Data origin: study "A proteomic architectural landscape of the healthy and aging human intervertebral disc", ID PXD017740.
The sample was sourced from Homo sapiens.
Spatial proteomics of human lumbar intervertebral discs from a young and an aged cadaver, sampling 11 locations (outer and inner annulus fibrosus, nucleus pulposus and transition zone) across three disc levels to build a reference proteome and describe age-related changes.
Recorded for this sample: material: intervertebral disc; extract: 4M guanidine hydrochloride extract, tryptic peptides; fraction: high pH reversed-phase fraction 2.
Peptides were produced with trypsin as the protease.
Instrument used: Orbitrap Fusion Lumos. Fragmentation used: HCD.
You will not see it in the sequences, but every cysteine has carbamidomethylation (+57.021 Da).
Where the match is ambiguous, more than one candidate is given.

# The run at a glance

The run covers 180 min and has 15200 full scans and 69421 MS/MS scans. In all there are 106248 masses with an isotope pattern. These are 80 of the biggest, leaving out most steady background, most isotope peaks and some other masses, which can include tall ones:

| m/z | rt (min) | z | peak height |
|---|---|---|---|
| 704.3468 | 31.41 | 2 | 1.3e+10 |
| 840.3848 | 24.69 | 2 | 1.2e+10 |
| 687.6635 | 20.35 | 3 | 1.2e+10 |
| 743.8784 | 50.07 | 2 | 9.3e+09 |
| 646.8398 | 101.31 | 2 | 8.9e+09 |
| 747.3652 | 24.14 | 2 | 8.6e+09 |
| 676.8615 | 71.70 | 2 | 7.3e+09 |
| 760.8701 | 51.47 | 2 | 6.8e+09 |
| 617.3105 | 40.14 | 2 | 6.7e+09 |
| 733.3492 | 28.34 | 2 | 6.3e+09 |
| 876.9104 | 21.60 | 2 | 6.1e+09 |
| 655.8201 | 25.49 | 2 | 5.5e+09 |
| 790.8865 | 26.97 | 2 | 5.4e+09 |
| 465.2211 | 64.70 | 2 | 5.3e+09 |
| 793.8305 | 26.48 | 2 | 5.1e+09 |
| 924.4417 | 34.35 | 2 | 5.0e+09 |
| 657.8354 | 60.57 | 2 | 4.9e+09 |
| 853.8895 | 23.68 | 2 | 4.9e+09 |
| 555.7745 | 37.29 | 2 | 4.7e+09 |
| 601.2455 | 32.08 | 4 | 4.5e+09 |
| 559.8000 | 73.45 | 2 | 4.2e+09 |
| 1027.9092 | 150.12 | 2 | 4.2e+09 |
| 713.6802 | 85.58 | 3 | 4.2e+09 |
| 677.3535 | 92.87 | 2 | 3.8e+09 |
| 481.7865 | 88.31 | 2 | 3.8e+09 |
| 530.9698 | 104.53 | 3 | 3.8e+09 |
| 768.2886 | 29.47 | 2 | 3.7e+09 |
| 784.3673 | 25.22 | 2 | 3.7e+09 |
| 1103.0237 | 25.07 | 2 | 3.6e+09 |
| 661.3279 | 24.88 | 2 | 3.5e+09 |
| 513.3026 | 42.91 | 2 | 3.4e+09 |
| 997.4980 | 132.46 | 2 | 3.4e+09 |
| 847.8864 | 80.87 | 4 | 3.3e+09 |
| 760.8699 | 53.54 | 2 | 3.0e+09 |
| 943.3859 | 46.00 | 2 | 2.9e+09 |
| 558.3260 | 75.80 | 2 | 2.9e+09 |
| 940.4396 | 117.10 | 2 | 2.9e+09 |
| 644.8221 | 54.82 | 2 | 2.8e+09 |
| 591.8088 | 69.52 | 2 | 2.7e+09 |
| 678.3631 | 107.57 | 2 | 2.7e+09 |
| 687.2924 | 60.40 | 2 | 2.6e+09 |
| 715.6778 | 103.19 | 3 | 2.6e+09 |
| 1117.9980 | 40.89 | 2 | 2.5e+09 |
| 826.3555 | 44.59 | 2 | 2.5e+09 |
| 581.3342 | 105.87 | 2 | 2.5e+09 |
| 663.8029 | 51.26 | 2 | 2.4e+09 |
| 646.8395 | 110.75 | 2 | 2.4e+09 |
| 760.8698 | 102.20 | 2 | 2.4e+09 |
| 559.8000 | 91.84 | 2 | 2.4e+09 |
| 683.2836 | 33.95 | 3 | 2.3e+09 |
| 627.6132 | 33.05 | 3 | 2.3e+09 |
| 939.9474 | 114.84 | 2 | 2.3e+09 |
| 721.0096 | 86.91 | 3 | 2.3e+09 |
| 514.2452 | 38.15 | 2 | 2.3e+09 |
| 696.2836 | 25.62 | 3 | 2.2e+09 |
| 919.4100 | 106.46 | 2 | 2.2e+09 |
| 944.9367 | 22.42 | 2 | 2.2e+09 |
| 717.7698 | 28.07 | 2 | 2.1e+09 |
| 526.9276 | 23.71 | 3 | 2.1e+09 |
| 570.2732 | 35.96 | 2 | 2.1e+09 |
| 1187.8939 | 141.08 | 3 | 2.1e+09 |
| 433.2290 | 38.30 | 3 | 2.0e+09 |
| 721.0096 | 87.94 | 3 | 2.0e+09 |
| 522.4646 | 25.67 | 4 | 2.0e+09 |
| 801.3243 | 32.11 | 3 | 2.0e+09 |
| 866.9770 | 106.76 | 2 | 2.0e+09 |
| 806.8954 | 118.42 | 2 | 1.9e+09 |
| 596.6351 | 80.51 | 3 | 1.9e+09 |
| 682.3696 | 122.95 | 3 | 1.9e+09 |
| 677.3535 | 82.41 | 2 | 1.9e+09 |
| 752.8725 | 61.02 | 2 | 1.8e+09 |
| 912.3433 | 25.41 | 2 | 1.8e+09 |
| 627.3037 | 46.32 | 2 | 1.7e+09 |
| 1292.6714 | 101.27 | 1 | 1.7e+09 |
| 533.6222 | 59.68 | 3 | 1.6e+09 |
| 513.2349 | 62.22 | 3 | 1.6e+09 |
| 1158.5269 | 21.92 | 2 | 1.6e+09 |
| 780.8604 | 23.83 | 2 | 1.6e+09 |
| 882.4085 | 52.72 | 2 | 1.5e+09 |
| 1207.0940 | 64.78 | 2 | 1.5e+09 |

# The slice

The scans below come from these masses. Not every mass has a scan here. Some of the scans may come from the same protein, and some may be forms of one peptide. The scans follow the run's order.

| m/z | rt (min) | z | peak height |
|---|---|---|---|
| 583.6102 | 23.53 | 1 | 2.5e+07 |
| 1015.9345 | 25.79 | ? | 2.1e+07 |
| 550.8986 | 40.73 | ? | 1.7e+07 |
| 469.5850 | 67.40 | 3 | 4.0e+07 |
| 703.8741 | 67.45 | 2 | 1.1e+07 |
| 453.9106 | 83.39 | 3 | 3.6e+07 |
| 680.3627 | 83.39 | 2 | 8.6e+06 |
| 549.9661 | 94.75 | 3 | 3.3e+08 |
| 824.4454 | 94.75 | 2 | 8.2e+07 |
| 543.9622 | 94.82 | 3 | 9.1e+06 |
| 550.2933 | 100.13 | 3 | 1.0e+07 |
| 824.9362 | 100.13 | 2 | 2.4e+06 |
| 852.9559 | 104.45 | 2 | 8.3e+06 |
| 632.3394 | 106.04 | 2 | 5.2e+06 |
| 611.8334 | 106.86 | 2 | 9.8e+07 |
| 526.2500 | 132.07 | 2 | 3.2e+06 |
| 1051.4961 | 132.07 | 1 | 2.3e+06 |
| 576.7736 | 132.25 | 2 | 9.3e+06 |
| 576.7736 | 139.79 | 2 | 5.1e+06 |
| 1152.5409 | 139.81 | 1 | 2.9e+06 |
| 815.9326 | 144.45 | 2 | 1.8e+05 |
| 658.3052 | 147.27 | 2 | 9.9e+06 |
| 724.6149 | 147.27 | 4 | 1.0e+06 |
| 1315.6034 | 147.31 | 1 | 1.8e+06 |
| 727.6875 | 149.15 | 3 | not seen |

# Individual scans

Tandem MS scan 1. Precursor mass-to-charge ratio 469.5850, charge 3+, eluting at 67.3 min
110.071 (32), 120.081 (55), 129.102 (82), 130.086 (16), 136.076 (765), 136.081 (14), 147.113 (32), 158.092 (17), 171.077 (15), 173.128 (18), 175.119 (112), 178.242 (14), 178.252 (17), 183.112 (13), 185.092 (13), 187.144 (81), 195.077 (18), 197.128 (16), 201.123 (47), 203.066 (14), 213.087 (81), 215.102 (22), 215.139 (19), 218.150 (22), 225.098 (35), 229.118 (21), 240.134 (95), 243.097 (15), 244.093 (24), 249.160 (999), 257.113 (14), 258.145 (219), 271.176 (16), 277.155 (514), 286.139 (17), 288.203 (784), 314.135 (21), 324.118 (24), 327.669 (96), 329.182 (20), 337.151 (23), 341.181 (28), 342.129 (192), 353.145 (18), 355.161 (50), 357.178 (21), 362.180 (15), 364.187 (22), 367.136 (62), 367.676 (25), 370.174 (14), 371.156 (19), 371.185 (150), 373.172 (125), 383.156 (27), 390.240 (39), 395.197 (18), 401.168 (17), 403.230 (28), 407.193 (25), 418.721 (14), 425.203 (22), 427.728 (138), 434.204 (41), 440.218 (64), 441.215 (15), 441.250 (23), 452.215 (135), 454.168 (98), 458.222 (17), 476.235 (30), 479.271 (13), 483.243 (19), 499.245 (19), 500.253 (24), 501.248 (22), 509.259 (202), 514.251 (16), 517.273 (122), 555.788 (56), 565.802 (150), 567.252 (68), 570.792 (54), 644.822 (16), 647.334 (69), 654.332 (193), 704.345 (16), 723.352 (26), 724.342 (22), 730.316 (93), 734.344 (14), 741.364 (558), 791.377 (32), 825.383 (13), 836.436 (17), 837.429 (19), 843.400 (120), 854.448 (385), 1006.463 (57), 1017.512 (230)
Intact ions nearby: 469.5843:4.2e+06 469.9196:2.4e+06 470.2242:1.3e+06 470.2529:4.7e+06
Potential peptides:
#1 IYLYLSHNDIR, probability 99%
Interpreted peaks: a2 at 249.160, y2 at 288.203, imm Y at 136.076, y6 at 741.364, b2 at 277.155, y7 at 854.448, y8 at 1017.512, y8^2+ at 509.259, y5 at 654.332, y6^2+ at 371.185, y9^2+ at 565.802, y7^2+ at 427.728, y4 at 517.273, y1 at 175.119, internal SHND at 454.168, y5^2+ at 327.669, y10^2+ at 647.334, internal YLY at 440.218, internal HND at 367.136, internal LS at 201.123, b3 at 390.240, internal SH at 225.098, imm H at 110.071, y3 at 403.230, y6-18 at 723.352, internal YLS at 364.187, internal YLSH at 501.248, y6-17 at 724.342, internal DI at 229.118, y7-17 at 837.429, internal LS-28 at 173.128, y7-18 at 836.436, y1-17 at 158.092, y2-17 at 271.176, y6-18^2+ at 362.180, y7-18^2+ at 418.721, internal LS-18 at 183.112

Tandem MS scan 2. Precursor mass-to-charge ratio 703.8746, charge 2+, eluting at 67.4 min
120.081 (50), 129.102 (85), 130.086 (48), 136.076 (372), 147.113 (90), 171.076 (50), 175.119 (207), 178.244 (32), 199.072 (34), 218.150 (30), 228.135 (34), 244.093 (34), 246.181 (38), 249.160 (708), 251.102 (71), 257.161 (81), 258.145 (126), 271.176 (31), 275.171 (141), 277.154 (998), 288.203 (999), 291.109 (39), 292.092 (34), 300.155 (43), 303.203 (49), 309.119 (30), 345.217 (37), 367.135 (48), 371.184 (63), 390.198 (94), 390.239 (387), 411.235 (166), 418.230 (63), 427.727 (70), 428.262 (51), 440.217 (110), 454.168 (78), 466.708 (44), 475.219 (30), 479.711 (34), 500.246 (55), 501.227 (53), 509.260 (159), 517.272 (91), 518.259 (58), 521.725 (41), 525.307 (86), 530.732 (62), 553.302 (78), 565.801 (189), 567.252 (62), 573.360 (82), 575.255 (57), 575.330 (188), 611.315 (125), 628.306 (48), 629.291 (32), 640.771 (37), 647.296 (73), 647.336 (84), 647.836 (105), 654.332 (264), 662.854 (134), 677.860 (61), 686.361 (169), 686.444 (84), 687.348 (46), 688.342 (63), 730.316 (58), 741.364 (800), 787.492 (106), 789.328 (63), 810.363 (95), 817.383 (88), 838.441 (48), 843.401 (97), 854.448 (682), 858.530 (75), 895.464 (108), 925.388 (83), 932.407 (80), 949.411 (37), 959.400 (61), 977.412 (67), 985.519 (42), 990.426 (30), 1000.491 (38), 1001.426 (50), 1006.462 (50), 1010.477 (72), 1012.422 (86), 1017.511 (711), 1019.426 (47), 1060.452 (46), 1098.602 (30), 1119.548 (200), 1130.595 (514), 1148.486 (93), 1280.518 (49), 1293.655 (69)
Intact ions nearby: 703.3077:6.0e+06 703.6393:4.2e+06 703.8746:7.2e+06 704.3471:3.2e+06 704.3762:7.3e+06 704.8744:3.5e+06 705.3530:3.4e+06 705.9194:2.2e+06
Same neutral mass as scan 1, in a different charge state and at about the same time. Recurring here: scan 1's y6, y6^2+, y7, y7^2+, y8, y8^2+, y9^2+ and y10^2+.
Potential peptides:
#1 IYLYLSHNDIR, probability 99%
Interpreted peaks: y2 at 288.203, b2 at 277.154, y6 at 741.364, y8 at 1017.511, a2 at 249.160, y7 at 854.448, y9 at 1130.595, b3 at 390.239, imm Y at 136.076, y5 at 654.332, y1 at 175.119, b9 at 1119.548, y9^2+ at 565.801, y8^2+ at 509.260, internal YLY at 440.217, y10^2+ iso1 at 647.836, y4 at 517.272, a4 at 525.307, y10^2+ at 647.336, b4 at 553.302, internal SHND at 454.168, y7^2+ at 427.727, y10 at 1293.655, y6^2+ at 371.184, y4-17 at 500.246, internal HND at 367.135, y8-17 at 1000.491, y2-17 at 271.176

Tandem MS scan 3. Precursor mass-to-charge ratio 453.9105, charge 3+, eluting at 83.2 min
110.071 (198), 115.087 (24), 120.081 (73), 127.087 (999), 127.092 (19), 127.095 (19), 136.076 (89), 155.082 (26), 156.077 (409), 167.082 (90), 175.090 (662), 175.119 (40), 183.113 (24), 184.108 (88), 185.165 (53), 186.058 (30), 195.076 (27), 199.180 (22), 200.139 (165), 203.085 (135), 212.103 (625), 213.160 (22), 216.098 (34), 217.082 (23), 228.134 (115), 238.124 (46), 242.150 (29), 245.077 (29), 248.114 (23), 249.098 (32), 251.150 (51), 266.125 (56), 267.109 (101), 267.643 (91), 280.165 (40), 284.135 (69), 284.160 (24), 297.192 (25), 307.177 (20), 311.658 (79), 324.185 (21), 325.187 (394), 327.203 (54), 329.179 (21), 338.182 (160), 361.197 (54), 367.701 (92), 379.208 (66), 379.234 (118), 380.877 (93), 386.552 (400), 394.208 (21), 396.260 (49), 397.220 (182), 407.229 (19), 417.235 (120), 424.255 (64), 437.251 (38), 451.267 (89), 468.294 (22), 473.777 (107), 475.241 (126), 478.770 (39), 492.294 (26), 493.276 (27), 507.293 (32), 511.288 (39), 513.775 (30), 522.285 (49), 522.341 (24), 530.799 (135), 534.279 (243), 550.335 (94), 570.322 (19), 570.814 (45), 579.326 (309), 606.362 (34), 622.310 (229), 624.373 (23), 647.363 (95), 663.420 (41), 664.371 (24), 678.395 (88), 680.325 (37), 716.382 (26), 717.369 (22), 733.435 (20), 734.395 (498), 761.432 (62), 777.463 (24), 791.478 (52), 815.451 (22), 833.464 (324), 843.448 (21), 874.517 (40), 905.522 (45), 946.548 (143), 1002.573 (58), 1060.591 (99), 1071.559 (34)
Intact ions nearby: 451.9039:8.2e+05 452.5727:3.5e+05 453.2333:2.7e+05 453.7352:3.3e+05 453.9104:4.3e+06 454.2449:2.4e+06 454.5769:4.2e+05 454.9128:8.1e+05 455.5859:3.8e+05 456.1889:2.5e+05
Potential peptides:
#1 AMPNLVSLHLQH, probability 99%
Interpreted peaks: a2 at 175.090, internal PN at 212.103, y6 at 734.395, y1 at 156.077, y10^3+ at 386.552, internal PNL at 325.187, y7 at 833.464, y10^2+ at 579.326, y4 at 534.279, imm H at 110.071, y3 at 397.220, internal NL-28 at 200.139, internal SLH at 338.182, y8 at 946.548, y9^2+ at 530.799, b2 at 203.085, y7^2+ at 417.235, internal NL at 228.134, y8^2+ at 473.777, y2-17 at 267.109, y9 at 1060.591, y5 at 647.363, y6^2+ at 367.701, y4^2+ at 267.643, internal SLHL at 451.267, internal PN-28 at 184.108, y2 at 284.135, y3-18 at 379.208, internal PNLV at 424.255, y2-18 at 266.125, internal NLV at 327.203, internal LV-28 at 185.165, internal LH at 251.150, y9-17^2+ at 522.285, y10-17^2+ at 570.814, internal PNLVS at 511.288, internal VSLH at 437.251, internal LQ at 242.150, internal LHLQ at 492.294, y6-18 at 716.382, internal PNLVSL at 624.373, y6-17 at 717.369, y7-18 at 815.451, internal LV at 213.160, y5^2+ at 324.185, y10-18^2+ at 570.322

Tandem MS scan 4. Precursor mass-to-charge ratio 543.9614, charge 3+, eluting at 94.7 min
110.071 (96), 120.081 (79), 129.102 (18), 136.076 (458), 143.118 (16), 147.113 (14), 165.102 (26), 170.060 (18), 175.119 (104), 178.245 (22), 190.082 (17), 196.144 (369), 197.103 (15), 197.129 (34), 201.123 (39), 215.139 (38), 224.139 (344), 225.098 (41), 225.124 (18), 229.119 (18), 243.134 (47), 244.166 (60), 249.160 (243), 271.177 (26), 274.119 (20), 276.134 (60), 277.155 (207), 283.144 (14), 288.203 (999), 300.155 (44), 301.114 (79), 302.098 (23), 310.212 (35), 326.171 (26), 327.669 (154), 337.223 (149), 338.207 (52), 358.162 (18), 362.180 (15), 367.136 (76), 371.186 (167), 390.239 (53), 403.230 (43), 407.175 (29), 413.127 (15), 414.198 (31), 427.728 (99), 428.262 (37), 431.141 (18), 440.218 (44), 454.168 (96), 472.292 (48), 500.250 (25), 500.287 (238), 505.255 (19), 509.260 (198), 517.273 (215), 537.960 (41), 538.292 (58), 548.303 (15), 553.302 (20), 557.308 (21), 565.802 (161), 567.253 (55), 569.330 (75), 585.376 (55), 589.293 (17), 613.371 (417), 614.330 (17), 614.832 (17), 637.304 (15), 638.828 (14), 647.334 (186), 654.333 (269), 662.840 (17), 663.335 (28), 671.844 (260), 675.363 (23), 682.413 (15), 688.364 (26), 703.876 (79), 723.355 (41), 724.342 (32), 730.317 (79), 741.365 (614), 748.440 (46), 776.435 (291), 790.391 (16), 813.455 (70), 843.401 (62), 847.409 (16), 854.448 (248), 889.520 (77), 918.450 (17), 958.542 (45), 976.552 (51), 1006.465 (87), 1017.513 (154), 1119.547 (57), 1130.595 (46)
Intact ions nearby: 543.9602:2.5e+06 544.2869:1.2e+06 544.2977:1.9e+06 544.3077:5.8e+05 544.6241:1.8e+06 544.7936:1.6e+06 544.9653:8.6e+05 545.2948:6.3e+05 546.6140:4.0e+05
Potential peptides: not identified

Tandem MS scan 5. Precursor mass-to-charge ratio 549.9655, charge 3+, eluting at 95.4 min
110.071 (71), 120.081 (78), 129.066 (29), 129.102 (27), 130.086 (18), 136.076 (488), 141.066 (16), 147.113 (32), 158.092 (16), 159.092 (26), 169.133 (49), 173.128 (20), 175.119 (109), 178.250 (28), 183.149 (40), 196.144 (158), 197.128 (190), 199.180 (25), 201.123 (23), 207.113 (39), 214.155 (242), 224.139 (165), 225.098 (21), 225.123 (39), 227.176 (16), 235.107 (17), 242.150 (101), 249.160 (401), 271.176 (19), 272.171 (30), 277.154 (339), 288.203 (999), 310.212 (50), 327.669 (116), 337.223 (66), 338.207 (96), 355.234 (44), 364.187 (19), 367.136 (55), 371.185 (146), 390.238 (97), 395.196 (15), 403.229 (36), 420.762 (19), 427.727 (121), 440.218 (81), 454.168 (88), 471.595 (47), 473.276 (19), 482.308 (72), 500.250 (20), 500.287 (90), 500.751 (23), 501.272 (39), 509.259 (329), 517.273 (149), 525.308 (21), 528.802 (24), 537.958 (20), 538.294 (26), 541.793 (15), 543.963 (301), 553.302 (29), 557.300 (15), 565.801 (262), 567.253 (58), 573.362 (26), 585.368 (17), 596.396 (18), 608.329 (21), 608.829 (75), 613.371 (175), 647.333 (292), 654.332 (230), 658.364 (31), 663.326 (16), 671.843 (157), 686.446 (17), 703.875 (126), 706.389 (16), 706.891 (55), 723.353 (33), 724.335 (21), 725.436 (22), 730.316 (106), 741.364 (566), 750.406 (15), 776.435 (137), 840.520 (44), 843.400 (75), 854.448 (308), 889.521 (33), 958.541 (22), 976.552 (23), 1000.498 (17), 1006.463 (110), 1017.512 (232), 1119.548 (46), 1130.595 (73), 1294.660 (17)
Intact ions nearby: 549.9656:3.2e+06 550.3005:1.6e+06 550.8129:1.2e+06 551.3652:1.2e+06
Against scan 2, the neutral mass is about 241.14 Da heavier. Recurring here: that scan's y6^2+, y7, y7^2+, y8, y8^2+, y9, y9^2+ and y10^2+.
Potential peptides:
#1 QLIYLYLSHNDIR, probability 99%
Interpreted peaks: y2 at 288.203, y6 at 741.364, imm Y at 136.076, internal IY-28 at 249.160, internal IY at 277.154, y8^2+ at 509.259, y7 at 854.448, p-18^3+ at 543.963, y10^2+ at 647.333, y9^2+ at 565.801, a2 at 214.155, y8 at 1017.512, y5 at 654.332, b5-18 at 613.371, b2-18 at 224.139, b11-18^2+ at 671.843, y4 at 517.273, y6^2+ at 371.185, b6-18 at 776.435, y11^2+ at 703.875, y7^2+ at 427.727, y5^2+ at 327.669, y1 at 175.119, b2 at 242.150, internal LIY at 390.238, b3-17 at 338.207, b4-18 at 500.287, internal SHND at 454.168, internal YLY at 440.218, y9 at 1130.595, imm H at 110.071, b3-18 at 337.223, internal HND at 367.136, b3 at 355.234, b4-17 at 501.272, b2-17 at 225.123, y3 at 403.229, b7-18 at 889.521, y6-18 at 723.353, internal IYLY at 553.302, internal LI-28 at 199.180, internal LS at 201.123, b8-18 at 976.552, y8-17^2+ at 500.751, y6-17 at 724.335, internal SH at 225.098, internal LS-28 at 173.128, y4-17 at 500.250, y2-17 at 271.176, internal YLS at 364.187, internal LI at 227.176, y1-17 at 158.092

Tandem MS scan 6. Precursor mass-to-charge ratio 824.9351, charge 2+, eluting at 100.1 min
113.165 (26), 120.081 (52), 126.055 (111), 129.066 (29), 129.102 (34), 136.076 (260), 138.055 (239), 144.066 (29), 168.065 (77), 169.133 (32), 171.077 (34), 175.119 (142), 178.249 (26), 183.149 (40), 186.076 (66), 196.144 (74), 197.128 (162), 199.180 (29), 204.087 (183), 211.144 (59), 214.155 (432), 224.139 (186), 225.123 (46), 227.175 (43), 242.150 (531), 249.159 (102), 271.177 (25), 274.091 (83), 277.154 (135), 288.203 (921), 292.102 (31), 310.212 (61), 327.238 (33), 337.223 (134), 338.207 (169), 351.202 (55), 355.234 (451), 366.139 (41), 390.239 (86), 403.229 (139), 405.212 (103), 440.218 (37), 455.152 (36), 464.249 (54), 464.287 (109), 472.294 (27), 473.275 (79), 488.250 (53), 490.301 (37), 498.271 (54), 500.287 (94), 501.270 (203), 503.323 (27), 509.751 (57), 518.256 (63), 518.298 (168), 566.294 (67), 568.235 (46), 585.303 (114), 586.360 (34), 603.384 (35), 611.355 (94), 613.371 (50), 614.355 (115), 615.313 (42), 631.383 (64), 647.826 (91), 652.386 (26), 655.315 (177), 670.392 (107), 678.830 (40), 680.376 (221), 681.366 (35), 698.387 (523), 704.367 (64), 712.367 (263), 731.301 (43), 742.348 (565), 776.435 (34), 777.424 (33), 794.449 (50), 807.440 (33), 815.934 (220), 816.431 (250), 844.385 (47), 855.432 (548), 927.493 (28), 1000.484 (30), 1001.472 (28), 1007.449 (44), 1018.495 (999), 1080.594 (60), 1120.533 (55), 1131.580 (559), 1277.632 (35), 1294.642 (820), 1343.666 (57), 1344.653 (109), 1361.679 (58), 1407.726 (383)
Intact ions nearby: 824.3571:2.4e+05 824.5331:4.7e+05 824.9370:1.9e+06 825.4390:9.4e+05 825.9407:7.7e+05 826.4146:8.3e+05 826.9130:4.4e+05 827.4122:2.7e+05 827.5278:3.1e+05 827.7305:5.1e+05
Compared with scan 5, the neutral mass is about 0.98 Da heavier. The peaks in common include scan 5's b2, b3, y1, y2 and y3. Shifted by that mass: that scan's y4 to 518.256, y5 to 655.315, y6 to 742.348, y7 to 855.432, y8 to 1018.495.
Potential peptides:
#1 QLIYLYLSHN[Deamidated]DIR, probability 99%
Interpreted peaks: y8 at 1018.495, y2 at 288.203, y10 at 1294.642, y6 at 742.348, y9 at 1131.580, y7 at 855.432, b2 at 242.150, b3 at 355.234, a2 at 214.155, y11 at 1407.726, imm Y at 136.076, p-17^2+ at 816.431, p-18^2+ at 815.934, b4-17 at 501.270, b2-18 at 224.139, y5 at 655.315, b3-17 at 338.207, b4 at 518.298, y1 at 175.119, y3 at 403.229, internal IY at 277.154, b3-18 at 337.223, b5-17 at 614.355, b11-17 at 1344.653, internal IY-28 at 249.159, b4-18 at 500.287, y10^2+ at 647.826, internal LIY at 390.239, y9^2+ at 566.294, y11^2+ at 704.367, b5 at 631.383, y4 at 518.256, b11 at 1361.679, y8^2+ at 509.751, b11-18 at 1343.666, b5-18 at 613.371, b6 at 794.449, b2-17 at 225.123, internal LI at 227.175, b10-17^2+ at 615.313, a4 at 490.301, internal YLY at 440.218, internal SHN[Deamidated]D at 455.152, a5 at 603.384, b6-18 at 776.435, a3 at 327.238, b6-17 at 777.424, y8-18 at 1000.484, internal LI-28 at 199.180, y8-17 at 1001.472, internal LIYL at 503.323, y2-17 at 271.177

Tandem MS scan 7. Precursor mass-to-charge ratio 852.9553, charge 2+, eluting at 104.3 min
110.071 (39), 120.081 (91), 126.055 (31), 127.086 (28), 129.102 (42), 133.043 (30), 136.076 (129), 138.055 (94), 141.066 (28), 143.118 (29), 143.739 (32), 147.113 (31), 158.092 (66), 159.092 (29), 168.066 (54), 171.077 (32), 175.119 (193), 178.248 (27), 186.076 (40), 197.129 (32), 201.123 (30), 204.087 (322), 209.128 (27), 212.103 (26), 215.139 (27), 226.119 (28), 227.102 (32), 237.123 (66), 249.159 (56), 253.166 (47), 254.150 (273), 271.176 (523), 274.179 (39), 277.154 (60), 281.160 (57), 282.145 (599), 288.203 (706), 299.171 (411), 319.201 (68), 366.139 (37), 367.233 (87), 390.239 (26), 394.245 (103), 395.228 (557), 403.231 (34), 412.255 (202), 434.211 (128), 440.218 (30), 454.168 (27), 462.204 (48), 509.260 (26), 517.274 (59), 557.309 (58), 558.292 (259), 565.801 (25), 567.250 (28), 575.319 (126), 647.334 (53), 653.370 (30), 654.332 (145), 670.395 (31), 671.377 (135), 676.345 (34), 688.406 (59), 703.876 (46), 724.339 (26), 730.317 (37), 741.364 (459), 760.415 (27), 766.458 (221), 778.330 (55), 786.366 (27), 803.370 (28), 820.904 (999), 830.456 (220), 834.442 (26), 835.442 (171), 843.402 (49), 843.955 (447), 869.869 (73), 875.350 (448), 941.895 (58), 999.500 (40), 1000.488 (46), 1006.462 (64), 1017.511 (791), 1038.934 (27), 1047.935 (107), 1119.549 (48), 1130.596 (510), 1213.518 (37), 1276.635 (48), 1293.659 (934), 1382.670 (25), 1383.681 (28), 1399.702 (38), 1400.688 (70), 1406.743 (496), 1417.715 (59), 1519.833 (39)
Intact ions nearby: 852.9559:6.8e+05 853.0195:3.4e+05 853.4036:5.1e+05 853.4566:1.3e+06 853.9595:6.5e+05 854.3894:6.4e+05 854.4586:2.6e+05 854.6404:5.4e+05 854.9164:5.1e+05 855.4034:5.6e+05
Potential peptides: unknown

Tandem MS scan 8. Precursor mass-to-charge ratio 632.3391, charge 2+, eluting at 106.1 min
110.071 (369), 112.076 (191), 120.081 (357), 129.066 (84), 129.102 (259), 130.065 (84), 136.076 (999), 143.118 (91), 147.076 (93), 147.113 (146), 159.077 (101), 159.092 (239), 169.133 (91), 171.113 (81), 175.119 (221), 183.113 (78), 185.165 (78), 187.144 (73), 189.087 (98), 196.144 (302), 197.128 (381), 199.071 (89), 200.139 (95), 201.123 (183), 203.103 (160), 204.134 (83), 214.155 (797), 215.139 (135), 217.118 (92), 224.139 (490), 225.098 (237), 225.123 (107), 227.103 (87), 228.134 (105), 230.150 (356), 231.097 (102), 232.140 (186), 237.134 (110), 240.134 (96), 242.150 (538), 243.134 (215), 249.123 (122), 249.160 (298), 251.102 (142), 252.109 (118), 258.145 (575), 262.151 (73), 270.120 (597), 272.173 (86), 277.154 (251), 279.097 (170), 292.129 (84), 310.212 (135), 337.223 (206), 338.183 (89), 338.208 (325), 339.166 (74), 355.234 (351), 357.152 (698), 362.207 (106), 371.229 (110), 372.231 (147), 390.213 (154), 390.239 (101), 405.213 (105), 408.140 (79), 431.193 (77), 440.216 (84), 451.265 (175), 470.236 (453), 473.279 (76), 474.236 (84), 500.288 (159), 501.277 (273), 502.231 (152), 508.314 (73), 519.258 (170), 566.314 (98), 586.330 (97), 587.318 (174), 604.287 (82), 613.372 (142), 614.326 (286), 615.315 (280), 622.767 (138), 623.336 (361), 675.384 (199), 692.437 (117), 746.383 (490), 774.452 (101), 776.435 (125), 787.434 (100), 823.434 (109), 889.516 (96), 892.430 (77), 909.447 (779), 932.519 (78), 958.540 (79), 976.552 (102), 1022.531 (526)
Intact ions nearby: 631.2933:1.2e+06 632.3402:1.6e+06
Relative to scan 5, this peptide measures about 384.21 Da lighter. Shared peaks include that scan's b2 and b3. Moved by the same mass: scan 5's y5 to 270.120 (y2 here), y6 to 357.152 (y3 here), y7 to 470.236 (y4 here), y9 to 746.383 (y6 here).
Potential peptides:
#1 QLIYLYLSHN, probability 99%
Interpreted peaks: imm Y at 136.076, a2 at 214.155, y7 at 909.447, y3 at 357.152, y2 at 270.120, b2 at 242.150, y8 at 1022.531, b2-18 at 224.139, y6 at 746.383, y4 at 470.236, imm H at 110.071, p-18^2+ at 623.336, b3 at 355.234, b3-17 at 338.208, internal IY-28 at 249.160, internal IY at 277.154, internal SH at 225.098, b3-18 at 337.223, internal LS at 201.123, b4-18 at 500.288, b5-18 at 613.372, b6-18 at 776.435, y2-18 at 252.109, b2-17 at 225.123, b8-18 at 976.552, internal LIY at 390.239, b9^2+ at 566.314, b7-18 at 889.516, internal LSH at 338.183, internal YLY at 440.216, internal LS-18 at 183.113

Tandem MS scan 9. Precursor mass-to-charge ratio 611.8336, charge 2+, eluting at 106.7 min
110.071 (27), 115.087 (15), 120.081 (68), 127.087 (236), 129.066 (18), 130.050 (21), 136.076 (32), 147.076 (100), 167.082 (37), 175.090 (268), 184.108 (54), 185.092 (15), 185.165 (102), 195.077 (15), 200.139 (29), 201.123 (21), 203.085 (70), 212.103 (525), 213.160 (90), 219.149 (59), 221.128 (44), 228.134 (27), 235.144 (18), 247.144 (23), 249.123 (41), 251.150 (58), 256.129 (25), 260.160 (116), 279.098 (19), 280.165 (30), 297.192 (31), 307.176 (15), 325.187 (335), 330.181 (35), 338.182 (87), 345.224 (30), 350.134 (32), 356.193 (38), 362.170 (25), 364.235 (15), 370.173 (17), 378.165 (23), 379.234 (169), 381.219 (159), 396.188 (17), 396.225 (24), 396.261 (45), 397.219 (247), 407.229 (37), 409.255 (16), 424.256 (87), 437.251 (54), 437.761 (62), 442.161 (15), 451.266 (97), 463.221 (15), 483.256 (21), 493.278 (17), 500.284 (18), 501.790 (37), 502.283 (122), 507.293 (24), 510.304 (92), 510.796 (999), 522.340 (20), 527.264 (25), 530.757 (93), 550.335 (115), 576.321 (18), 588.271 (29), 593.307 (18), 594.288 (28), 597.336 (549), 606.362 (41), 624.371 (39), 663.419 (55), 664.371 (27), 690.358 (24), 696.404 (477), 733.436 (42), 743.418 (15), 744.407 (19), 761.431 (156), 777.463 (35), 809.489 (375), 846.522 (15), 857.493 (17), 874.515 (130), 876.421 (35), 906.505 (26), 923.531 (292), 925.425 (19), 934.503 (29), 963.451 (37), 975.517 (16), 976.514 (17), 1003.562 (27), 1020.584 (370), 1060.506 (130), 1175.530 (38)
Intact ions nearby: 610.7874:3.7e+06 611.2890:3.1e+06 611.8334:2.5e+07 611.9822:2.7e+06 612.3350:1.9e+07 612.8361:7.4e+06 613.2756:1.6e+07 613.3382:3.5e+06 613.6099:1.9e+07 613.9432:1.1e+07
Against scan 3, the neutral mass is about 137.06 Da lighter. Shared peaks include that scan's b2. Moved by the same mass: scan 3's y2 to 147.076 (y1 here), y3 to 260.160 (y2 here), y4 to 397.219 (y3 here), y5 to 510.304 (y4 here), y6 to 597.336 (y5 here).
Potential peptides:
#1 AMPNLVSLHLQ, probability 99%
Interpreted peaks: y9^2+ at 510.796, y5 at 597.336, internal PN at 212.103, y6 at 696.404, y7 at 809.489, y9 at 1020.584, internal PNL at 325.187, y8 at 923.531, a2 at 175.090, y3 at 397.219, y9-17^2+ at 502.283, y2 at 260.160, internal LV-28 at 185.165, y1 at 147.076, internal SLHL at 451.266, y4 at 510.304, internal LV at 213.160, internal SLH at 338.182, internal PNLV at 424.256, b2 at 203.085, internal LH at 251.150, internal VSLH at 437.251, internal PN-28 at 184.108, internal PNLVSL at 624.371, y9-18^2+ at 501.790, internal NL-28 at 200.139, internal NL at 228.134, imm H at 110.071, y9-17 at 1003.562, y8-17 at 906.505, b5 at 527.264, y1-17 at 130.050, internal SL at 201.123, y1-18 at 129.066, y10^2+ at 576.321, y4-17 at 493.278, internal LHL at 364.235

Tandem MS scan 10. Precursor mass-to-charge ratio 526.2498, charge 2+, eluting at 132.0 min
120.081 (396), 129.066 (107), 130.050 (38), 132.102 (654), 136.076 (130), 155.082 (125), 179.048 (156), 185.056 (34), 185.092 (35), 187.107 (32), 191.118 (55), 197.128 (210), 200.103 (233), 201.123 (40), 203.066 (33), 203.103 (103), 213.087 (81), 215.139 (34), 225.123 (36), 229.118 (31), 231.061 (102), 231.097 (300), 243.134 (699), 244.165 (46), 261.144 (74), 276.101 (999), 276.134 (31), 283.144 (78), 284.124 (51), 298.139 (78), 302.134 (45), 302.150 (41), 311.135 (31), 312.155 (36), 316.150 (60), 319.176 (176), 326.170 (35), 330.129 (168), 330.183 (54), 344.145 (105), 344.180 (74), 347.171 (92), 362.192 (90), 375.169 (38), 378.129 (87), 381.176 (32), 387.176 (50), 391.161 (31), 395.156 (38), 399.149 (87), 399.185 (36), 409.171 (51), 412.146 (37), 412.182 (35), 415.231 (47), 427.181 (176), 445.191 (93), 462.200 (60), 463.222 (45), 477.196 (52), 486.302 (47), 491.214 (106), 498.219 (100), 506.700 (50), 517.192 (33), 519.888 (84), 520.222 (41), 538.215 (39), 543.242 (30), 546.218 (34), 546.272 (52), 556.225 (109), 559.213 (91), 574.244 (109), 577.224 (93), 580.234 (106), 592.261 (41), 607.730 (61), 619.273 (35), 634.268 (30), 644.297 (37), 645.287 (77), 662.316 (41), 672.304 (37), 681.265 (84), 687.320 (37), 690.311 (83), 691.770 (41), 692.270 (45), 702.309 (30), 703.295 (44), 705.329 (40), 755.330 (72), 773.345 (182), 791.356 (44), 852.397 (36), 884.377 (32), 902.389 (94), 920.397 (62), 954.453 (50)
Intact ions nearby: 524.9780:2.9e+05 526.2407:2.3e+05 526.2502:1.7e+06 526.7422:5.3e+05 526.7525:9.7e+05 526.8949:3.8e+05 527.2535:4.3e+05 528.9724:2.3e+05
Potential peptides:
#1 AGAFDDLTEL, probability 99%
Interpreted peaks: y2-18 at 243.134, y1 at 132.102, imm F at 120.081, b3 at 200.103, b8-18 at 773.345, a4 at 319.176, b2 at 129.066, internal FDDL at 491.214, internal DDL at 344.145, b9-18 at 902.389, internal DDLT at 445.191, b6 at 577.224, b4 at 347.171, b6-18 at 559.213, y3 at 362.192, internal FDD at 378.129, b7 at 690.311, y3-18 at 344.180, y2 at 261.144, b9 at 920.397, b5 at 462.200, b8 at 791.356, a7 at 662.316, y6 at 705.329, y6-18 at 687.320, b7-18 at 672.304, y7 at 852.397, internal GAF at 276.134, internal GAFD at 391.161

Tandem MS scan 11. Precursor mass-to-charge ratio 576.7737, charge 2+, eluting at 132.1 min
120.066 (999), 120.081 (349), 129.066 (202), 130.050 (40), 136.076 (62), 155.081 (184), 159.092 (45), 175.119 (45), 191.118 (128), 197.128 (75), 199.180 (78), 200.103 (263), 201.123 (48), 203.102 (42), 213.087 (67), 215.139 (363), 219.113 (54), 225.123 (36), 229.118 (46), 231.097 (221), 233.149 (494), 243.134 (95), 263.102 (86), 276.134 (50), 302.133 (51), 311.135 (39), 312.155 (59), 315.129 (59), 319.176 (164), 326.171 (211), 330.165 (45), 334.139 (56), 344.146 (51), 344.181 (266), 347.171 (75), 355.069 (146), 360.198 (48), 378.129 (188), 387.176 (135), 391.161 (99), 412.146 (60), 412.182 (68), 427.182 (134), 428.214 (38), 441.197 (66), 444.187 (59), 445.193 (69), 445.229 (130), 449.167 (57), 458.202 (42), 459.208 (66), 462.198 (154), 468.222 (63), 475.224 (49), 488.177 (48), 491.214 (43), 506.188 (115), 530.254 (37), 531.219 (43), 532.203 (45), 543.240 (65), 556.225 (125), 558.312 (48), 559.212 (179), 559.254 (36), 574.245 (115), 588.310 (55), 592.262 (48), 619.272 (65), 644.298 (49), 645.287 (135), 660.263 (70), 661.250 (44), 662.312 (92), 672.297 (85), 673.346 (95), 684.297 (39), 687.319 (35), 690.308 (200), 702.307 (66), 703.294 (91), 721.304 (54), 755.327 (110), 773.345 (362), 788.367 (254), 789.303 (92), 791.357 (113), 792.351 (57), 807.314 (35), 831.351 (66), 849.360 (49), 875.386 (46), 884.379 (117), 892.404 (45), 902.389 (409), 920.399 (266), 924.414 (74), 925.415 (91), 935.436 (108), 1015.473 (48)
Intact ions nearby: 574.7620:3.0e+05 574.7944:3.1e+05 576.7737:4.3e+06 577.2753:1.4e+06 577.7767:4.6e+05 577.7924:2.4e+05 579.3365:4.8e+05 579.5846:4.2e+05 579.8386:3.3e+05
Compared with scan 10, the neutral mass is about 101.05 Da heavier. Shared peaks include that scan's b2, b3, b4, b5, b7, b8 and b9. Moved by the same mass: that scan's y1 to 233.149 (y2 here).
Potential peptides:
#1 AGAFDDLTELT, probability 99%
Interpreted peaks: y1 at 120.066, y2 at 233.149, b9-18 at 902.389, y2-18 at 215.139, b8-18 at 773.345, imm F at 120.081, b9 at 920.399, y3-18 at 344.181, b3 at 200.103, y7-18 at 788.367, internal TE at 231.097, b2 at 129.066, b7 at 690.308, internal FDD at 378.129, b6-18 at 559.212, a4 at 319.176, b5 at 462.198, y4-18 at 445.229, internal AF-28 at 191.118, b8 at 791.357, y8-18 at 935.436, internal GAFD at 391.161, internal EL at 243.134, y6-18 at 673.346, a7 at 662.312, internal FD at 263.102, b7-18 at 672.297, b4 at 347.171, internal DDLT at 445.193, internal TE-18 at 213.087, internal DLTE at 459.208, b5-18 at 444.187, internal DLT-18 at 312.155, internal AFDD at 449.167, internal AFD at 334.139, internal AF at 219.113, internal DDL at 344.146, internal GAF at 276.134, b10-18 at 1015.473, y5-18 at 558.312, internal DL-28 at 201.123, internal DL at 229.118, internal DLT at 330.165, a9 at 892.404, internal FDDL at 491.214, internal TE-28 at 203.102, internal EL-18 at 225.123

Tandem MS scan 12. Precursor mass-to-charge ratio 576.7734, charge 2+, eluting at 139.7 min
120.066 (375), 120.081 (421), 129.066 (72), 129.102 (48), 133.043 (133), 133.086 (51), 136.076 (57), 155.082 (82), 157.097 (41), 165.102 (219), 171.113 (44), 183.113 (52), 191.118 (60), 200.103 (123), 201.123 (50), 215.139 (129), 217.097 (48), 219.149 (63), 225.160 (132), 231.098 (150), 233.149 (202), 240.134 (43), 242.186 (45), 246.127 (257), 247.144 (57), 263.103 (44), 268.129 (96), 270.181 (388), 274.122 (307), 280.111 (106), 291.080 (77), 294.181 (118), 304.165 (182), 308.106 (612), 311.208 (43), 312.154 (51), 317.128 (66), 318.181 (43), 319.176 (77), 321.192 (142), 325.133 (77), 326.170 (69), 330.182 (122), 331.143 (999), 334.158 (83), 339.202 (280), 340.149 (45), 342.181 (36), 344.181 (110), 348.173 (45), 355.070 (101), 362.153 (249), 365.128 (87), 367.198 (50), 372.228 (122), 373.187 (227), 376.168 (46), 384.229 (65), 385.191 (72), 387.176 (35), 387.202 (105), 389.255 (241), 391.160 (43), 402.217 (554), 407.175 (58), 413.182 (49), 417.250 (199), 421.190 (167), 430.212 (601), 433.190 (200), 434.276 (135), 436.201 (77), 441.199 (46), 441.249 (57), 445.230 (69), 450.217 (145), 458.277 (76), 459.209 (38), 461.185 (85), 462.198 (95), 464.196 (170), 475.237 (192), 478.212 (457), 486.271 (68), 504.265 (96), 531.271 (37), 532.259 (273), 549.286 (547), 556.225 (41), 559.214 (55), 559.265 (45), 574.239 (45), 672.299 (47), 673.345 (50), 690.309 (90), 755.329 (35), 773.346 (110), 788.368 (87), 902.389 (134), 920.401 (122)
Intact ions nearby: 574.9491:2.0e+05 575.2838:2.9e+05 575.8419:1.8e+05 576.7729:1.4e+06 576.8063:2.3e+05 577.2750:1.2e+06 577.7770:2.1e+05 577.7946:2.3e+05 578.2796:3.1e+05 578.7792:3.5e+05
Same precursor as scan 11, but 8 min later. The peaks in common include that scan's b2, b3, b5, b7, b9, y1 and y2.
Potential peptides:
#1 AGAFDDLTELT, probability 99%
Interpreted peaks: imm F at 120.081, y1 at 120.066, y2 at 233.149, b9-18 at 902.389, y2-18 at 215.139, b3 at 200.103, b9 at 920.401, b8-18 at 773.346, y3-18 at 344.181, b5 at 462.198, b7 at 690.309, y7-18 at 788.368, b2 at 129.066, y4-18 at 445.230, b6-18 at 559.214, y6-18 at 673.345, b7-18 at 672.299

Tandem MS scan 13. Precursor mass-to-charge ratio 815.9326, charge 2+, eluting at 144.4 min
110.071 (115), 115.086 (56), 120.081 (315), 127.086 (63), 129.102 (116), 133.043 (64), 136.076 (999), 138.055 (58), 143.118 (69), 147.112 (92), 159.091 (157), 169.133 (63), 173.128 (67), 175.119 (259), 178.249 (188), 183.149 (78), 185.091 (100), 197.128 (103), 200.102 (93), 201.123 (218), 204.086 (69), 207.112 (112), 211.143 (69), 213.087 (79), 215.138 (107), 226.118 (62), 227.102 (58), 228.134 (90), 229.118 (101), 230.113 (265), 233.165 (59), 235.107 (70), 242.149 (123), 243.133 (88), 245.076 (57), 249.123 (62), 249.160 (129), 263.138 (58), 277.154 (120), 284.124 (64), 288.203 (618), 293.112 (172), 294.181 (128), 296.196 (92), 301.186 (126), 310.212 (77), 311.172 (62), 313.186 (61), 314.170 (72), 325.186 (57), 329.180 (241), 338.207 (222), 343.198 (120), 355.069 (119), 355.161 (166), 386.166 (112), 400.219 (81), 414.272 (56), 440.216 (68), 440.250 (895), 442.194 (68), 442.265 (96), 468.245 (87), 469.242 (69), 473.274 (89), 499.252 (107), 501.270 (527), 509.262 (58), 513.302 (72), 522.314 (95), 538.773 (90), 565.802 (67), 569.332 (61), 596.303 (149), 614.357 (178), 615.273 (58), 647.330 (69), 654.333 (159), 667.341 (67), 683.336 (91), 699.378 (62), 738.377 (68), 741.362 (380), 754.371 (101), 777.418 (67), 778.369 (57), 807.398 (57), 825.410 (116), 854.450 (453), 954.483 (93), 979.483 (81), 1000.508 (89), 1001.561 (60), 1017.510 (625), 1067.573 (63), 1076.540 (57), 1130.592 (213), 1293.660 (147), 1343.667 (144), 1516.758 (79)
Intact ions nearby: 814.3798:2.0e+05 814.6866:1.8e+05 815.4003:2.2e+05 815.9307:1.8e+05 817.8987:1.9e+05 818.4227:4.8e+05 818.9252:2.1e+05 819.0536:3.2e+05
Relative to scan 5, the neutral mass is about 17.02 Da lighter. The peaks in common include scan 5's y5, y6, y7, y8, y8^2+, y9, y9^2+ and y10^2+. Moved by the same mass: scan 5's b3 to 338.207.
Potential peptides:
#1 [Gln->pyro-Glu]-QLIYLYLSHNDIR, probability 99%
Interpreted peaks: imm Y at 136.076, y8 at 1017.510, y2 at 288.203, b4 at 501.270, y7 at 854.450, y6 at 741.362, y1 at 175.119, b3 at 338.207, internal LS at 201.123, y9 at 1130.592, b5 at 614.357, y5 at 654.333, y10 at 1293.660, b11 at 1343.667, internal IY-28 at 249.160, internal IY at 277.154, imm H at 110.071, b2-18 at 207.112, a2 at 197.128, internal DI at 229.118, a4 at 473.274, a3 at 310.212, y10^2+ at 647.330, internal YLY at 440.216, b6 at 777.418, y9^2+ at 565.802, internal LS-28 at 173.128, y8^2+ at 509.262

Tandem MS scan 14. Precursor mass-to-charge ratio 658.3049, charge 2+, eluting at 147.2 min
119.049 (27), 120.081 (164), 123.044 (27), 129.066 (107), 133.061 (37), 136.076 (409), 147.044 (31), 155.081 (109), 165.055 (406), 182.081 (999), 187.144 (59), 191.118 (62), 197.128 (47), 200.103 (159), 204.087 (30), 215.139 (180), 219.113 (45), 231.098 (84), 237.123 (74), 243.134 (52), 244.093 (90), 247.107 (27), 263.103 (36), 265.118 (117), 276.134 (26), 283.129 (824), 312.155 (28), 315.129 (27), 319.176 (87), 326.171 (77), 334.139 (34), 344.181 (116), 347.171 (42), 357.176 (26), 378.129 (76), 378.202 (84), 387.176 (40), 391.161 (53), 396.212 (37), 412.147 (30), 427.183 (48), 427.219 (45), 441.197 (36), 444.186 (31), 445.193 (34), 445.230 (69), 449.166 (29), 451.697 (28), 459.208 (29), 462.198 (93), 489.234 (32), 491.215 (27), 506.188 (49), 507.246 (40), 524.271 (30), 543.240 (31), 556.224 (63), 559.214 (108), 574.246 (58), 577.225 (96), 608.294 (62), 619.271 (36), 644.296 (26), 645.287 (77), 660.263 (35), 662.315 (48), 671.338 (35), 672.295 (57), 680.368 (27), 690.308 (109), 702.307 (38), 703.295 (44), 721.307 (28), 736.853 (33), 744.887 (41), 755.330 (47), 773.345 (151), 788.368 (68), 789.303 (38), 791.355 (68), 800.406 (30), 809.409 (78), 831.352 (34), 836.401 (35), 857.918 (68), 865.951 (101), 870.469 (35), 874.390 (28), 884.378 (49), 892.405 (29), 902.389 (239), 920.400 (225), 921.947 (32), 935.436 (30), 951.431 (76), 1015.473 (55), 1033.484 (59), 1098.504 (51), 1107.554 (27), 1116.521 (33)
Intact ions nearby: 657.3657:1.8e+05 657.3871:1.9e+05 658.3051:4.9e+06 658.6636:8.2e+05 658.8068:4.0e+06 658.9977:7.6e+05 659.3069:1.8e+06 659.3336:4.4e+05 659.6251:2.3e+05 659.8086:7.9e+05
Relative to scan 11, the neutral mass is about 163.06 Da heavier. The peaks in common include that scan's b2, b3, b4, b5, b7, b8 and b9. Moved by the same mass: that scan's y1 to 283.129 (y2 here), y2 to 396.212 (y3 here).
Potential peptides:
#1 AGAFDDLTELTY, probability 99%
Interpreted peaks: y1 at 182.081, y2 at 283.129, imm Y at 136.076, b9-18 at 902.389, b9 at 920.400, internal LT at 215.139, imm F at 120.081, b3 at 200.103, b8-18 at 773.345, y2-18 at 265.118, internal LTE at 344.181, b7 at 690.308, b6-18 at 559.214, b2 at 129.066, b6 at 577.225, b5 at 462.198, a4 at 319.176, y3-18 at 378.202, internal TE at 231.098, internal LTE-18 at 326.171, y8-18 at 951.431, internal FDD at 378.129, internal TELT at 445.230, b8 at 791.355, internal AF-28 at 191.118, y5-18 at 608.294, internal LT-28 at 187.144, b10 at 1033.484, b7-18 at 672.295, b10-18 at 1015.473, internal GAFD at 391.161, internal EL at 243.134, y9-18 at 1098.504, a7 at 662.315, internal LT-18 at 197.128, internal AF at 219.113, b4 at 347.171, y4-18 at 507.246, y3 at 396.212, internal FD at 263.103, y7-18 at 836.401, internal AFD at 334.139, internal DDLT at 445.193, b5-18 at 444.186, internal DLTE at 459.208, a9 at 892.405, internal AFDD at 449.166, internal FDDL at 491.215, internal GAF at 276.134

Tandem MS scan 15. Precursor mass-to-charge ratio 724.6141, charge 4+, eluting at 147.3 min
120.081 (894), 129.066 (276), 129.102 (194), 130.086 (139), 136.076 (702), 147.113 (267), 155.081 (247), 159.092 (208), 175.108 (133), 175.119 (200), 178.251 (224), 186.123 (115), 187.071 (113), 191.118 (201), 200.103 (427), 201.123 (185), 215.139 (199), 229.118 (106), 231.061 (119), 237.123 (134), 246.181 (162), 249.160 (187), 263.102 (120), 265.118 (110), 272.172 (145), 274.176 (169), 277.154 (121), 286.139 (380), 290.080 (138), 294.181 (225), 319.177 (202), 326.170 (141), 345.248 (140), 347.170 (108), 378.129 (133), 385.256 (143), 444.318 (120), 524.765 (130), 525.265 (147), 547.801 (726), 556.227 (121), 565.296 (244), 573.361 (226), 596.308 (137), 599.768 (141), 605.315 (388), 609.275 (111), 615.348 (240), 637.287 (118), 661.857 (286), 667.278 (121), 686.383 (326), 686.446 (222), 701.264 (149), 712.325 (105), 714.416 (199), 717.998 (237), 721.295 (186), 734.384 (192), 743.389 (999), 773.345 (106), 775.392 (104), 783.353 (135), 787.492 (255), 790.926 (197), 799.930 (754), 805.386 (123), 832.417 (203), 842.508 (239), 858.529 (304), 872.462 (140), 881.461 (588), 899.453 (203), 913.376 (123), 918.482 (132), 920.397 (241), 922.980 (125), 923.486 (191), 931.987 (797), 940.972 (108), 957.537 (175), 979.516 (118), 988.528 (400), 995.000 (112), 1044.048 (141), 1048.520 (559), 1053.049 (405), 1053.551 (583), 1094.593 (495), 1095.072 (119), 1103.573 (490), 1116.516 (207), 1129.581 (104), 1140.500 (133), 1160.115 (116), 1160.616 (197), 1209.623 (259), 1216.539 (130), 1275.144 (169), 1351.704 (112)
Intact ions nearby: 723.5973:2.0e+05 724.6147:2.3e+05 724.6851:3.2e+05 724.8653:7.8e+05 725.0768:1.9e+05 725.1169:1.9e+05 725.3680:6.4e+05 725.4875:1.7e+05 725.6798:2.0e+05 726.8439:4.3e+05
Relative to scan 14, the neutral mass is about 1579.83 Da heavier. The two peak together, so the shorter may have broken off the longer in the ion source. Recurring here: that scan's b2, b3, b4 and b9.
Potential peptides:
#1 AGAFDDLTELTYLYLDHN[Deamidated]KVTELPR, probability 99%
Interpreted peaks: y12^2+ at 743.389, imm F at 120.081, y15^2+ at 931.987, y13^2+ at 799.930, y9^2+ at 547.801, imm Y at 136.076, y14^2+ at 881.461, y17^2+ iso1 at 1053.551, y9 at 1094.593, y18^2+ at 1103.573, b3 at 200.103, y17^2+ at 1053.049, y16^2+ at 988.528, y10^2+ at 605.315, y11^2+ at 661.857, b2 at 129.066, y10 at 1209.623, b9 at 920.397, y5 at 615.348, y7 at 842.508, b11-18 at 1116.516, y22^3+ at 899.453, a4 at 319.177, y1 at 175.119, y6 at 714.416, internal LT at 215.139, y13-18^2+ at 790.926, y19^2+ iso1 at 1160.616, y12-18^2+ at 734.384, y15-18^2+ iso1 at 923.486, internal YL-28 at 249.160, internal VT at 201.123, y8 at 957.537, y21^2+ at 1275.144, y2 at 272.172, y3 at 385.256, y17-18^2+ at 1044.048, y14-18^2+ at 872.462, y10-18^2+ at 596.308, internal TY-28 at 237.123, internal FDD at 378.129, y15-18^2+ at 922.980, internal YL at 277.154, internal FD at 263.102, internal DD at 231.061, y16-18^2+ at 979.516, y19^2+ at 1160.115, internal TY at 265.118, b4 at 347.170, internal DL at 229.118, b8-18 at 773.345

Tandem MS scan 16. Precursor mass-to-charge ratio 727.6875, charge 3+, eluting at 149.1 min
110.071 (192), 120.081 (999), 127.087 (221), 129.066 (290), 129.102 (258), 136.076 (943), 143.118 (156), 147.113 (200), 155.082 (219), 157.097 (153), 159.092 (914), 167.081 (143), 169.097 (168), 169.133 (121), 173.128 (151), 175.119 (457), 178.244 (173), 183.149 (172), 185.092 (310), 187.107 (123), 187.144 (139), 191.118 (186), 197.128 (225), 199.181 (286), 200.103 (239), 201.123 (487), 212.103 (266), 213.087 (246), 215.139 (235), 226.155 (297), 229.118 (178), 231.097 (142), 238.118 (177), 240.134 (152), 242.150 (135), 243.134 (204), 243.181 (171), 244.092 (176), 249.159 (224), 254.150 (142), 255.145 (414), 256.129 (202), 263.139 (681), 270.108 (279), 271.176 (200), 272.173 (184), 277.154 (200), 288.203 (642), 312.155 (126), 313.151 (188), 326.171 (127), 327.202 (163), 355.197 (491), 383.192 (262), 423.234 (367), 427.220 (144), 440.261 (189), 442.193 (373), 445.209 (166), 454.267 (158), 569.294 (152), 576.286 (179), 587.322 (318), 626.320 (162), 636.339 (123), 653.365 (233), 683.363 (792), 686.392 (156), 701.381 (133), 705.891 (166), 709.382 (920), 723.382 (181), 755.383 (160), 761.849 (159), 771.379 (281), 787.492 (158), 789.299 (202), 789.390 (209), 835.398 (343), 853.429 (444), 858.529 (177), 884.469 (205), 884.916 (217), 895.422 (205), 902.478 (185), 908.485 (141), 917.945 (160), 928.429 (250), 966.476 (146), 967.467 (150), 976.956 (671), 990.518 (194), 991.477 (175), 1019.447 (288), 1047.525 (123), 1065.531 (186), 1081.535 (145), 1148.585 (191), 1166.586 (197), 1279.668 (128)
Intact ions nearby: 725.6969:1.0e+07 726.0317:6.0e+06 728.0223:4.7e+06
Potential peptides:
#1 AGAFDD[Dehydrated]LTELTYLYLDHNK, probability 35%
#2 AGAFD[Dehydrated]DLTELTYLYLDHNK, probability 35%
These differ only in where the modification sits.
Interpreted peaks under the best match: imm F at 120.081, imm Y at 136.076, b2 at 129.066, y6-18 at 771.379, y1-18 at 129.102, b3 at 200.103, y6 at 789.390, y7-18 at 884.469, y1 at 147.113, y9 at 1166.586, imm H at 110.071, y8 at 1065.531, y7 at 902.478, y16^2+ at 991.477, y5 at 626.320, y12^2+ at 755.383, y15^2+ at 917.945, y10 at 1279.668, internal D[Dehydrated]LT at 312.155, y8-18 at 1047.525

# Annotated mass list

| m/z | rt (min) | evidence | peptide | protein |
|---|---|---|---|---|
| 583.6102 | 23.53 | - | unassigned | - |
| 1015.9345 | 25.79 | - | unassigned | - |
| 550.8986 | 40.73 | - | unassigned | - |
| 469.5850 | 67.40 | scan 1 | IYLYLSHNDIR | CHAD |
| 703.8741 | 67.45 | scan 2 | IYLYLSHNDIR | CHAD |
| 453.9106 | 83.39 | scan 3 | AMPNLVSLHLQH | CHAD |
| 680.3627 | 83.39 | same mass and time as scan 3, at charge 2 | AMPNLVSLHLQH | CHAD |
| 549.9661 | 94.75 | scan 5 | QLIYLYLSHNDIR | CHAD |
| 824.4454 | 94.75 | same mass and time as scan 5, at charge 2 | QLIYLYLSHNDIR | CHAD |
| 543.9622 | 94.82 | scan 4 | unassigned | - |
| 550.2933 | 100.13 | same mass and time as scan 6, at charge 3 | QLIYLYLSHN[Deamidated]DIR | CHAD |
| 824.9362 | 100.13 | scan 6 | QLIYLYLSHN[Deamidated]DIR | CHAD |
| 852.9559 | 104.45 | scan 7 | unassigned | - |
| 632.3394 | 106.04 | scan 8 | QLIYLYLSHN | CHAD |
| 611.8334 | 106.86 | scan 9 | AMPNLVSLHLQ | CHAD |
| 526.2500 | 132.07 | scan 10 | AGAFDDLTEL | CHAD |
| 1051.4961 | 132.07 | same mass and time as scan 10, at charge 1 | AGAFDDLTEL | CHAD |
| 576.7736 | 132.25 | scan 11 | AGAFDDLTELT | CHAD |
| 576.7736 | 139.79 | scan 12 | AGAFDDLTELT | CHAD |
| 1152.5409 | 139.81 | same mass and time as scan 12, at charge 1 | AGAFDDLTELT | CHAD |
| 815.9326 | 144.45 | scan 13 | [Gln->pyro-Glu]-QLIYLYLSHNDIR | CHAD |
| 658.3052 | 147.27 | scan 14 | AGAFDDLTELTY | CHAD |
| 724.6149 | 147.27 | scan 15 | AGAFDDLTELTYLYLDHN[Deamidated]KVTELPR | CHAD |
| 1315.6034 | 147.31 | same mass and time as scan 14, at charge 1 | AGAFDDLTELTY | CHAD |
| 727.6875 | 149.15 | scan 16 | AGAFDD[Dehydrated]LTELTYLYLDHNK (only a guess) | CHAD, if the peptide is right |

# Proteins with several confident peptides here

- Scans 1, 2, 3, 5, 6, 8, 9, 10, 11, 12, 13, 14 and 15: 9 peptides of Chondroadherin (CHAD, O15335). These scans cover residues 73-84, 100-112 and 116-140 of its 359 residues. Scan 16 may belong here too.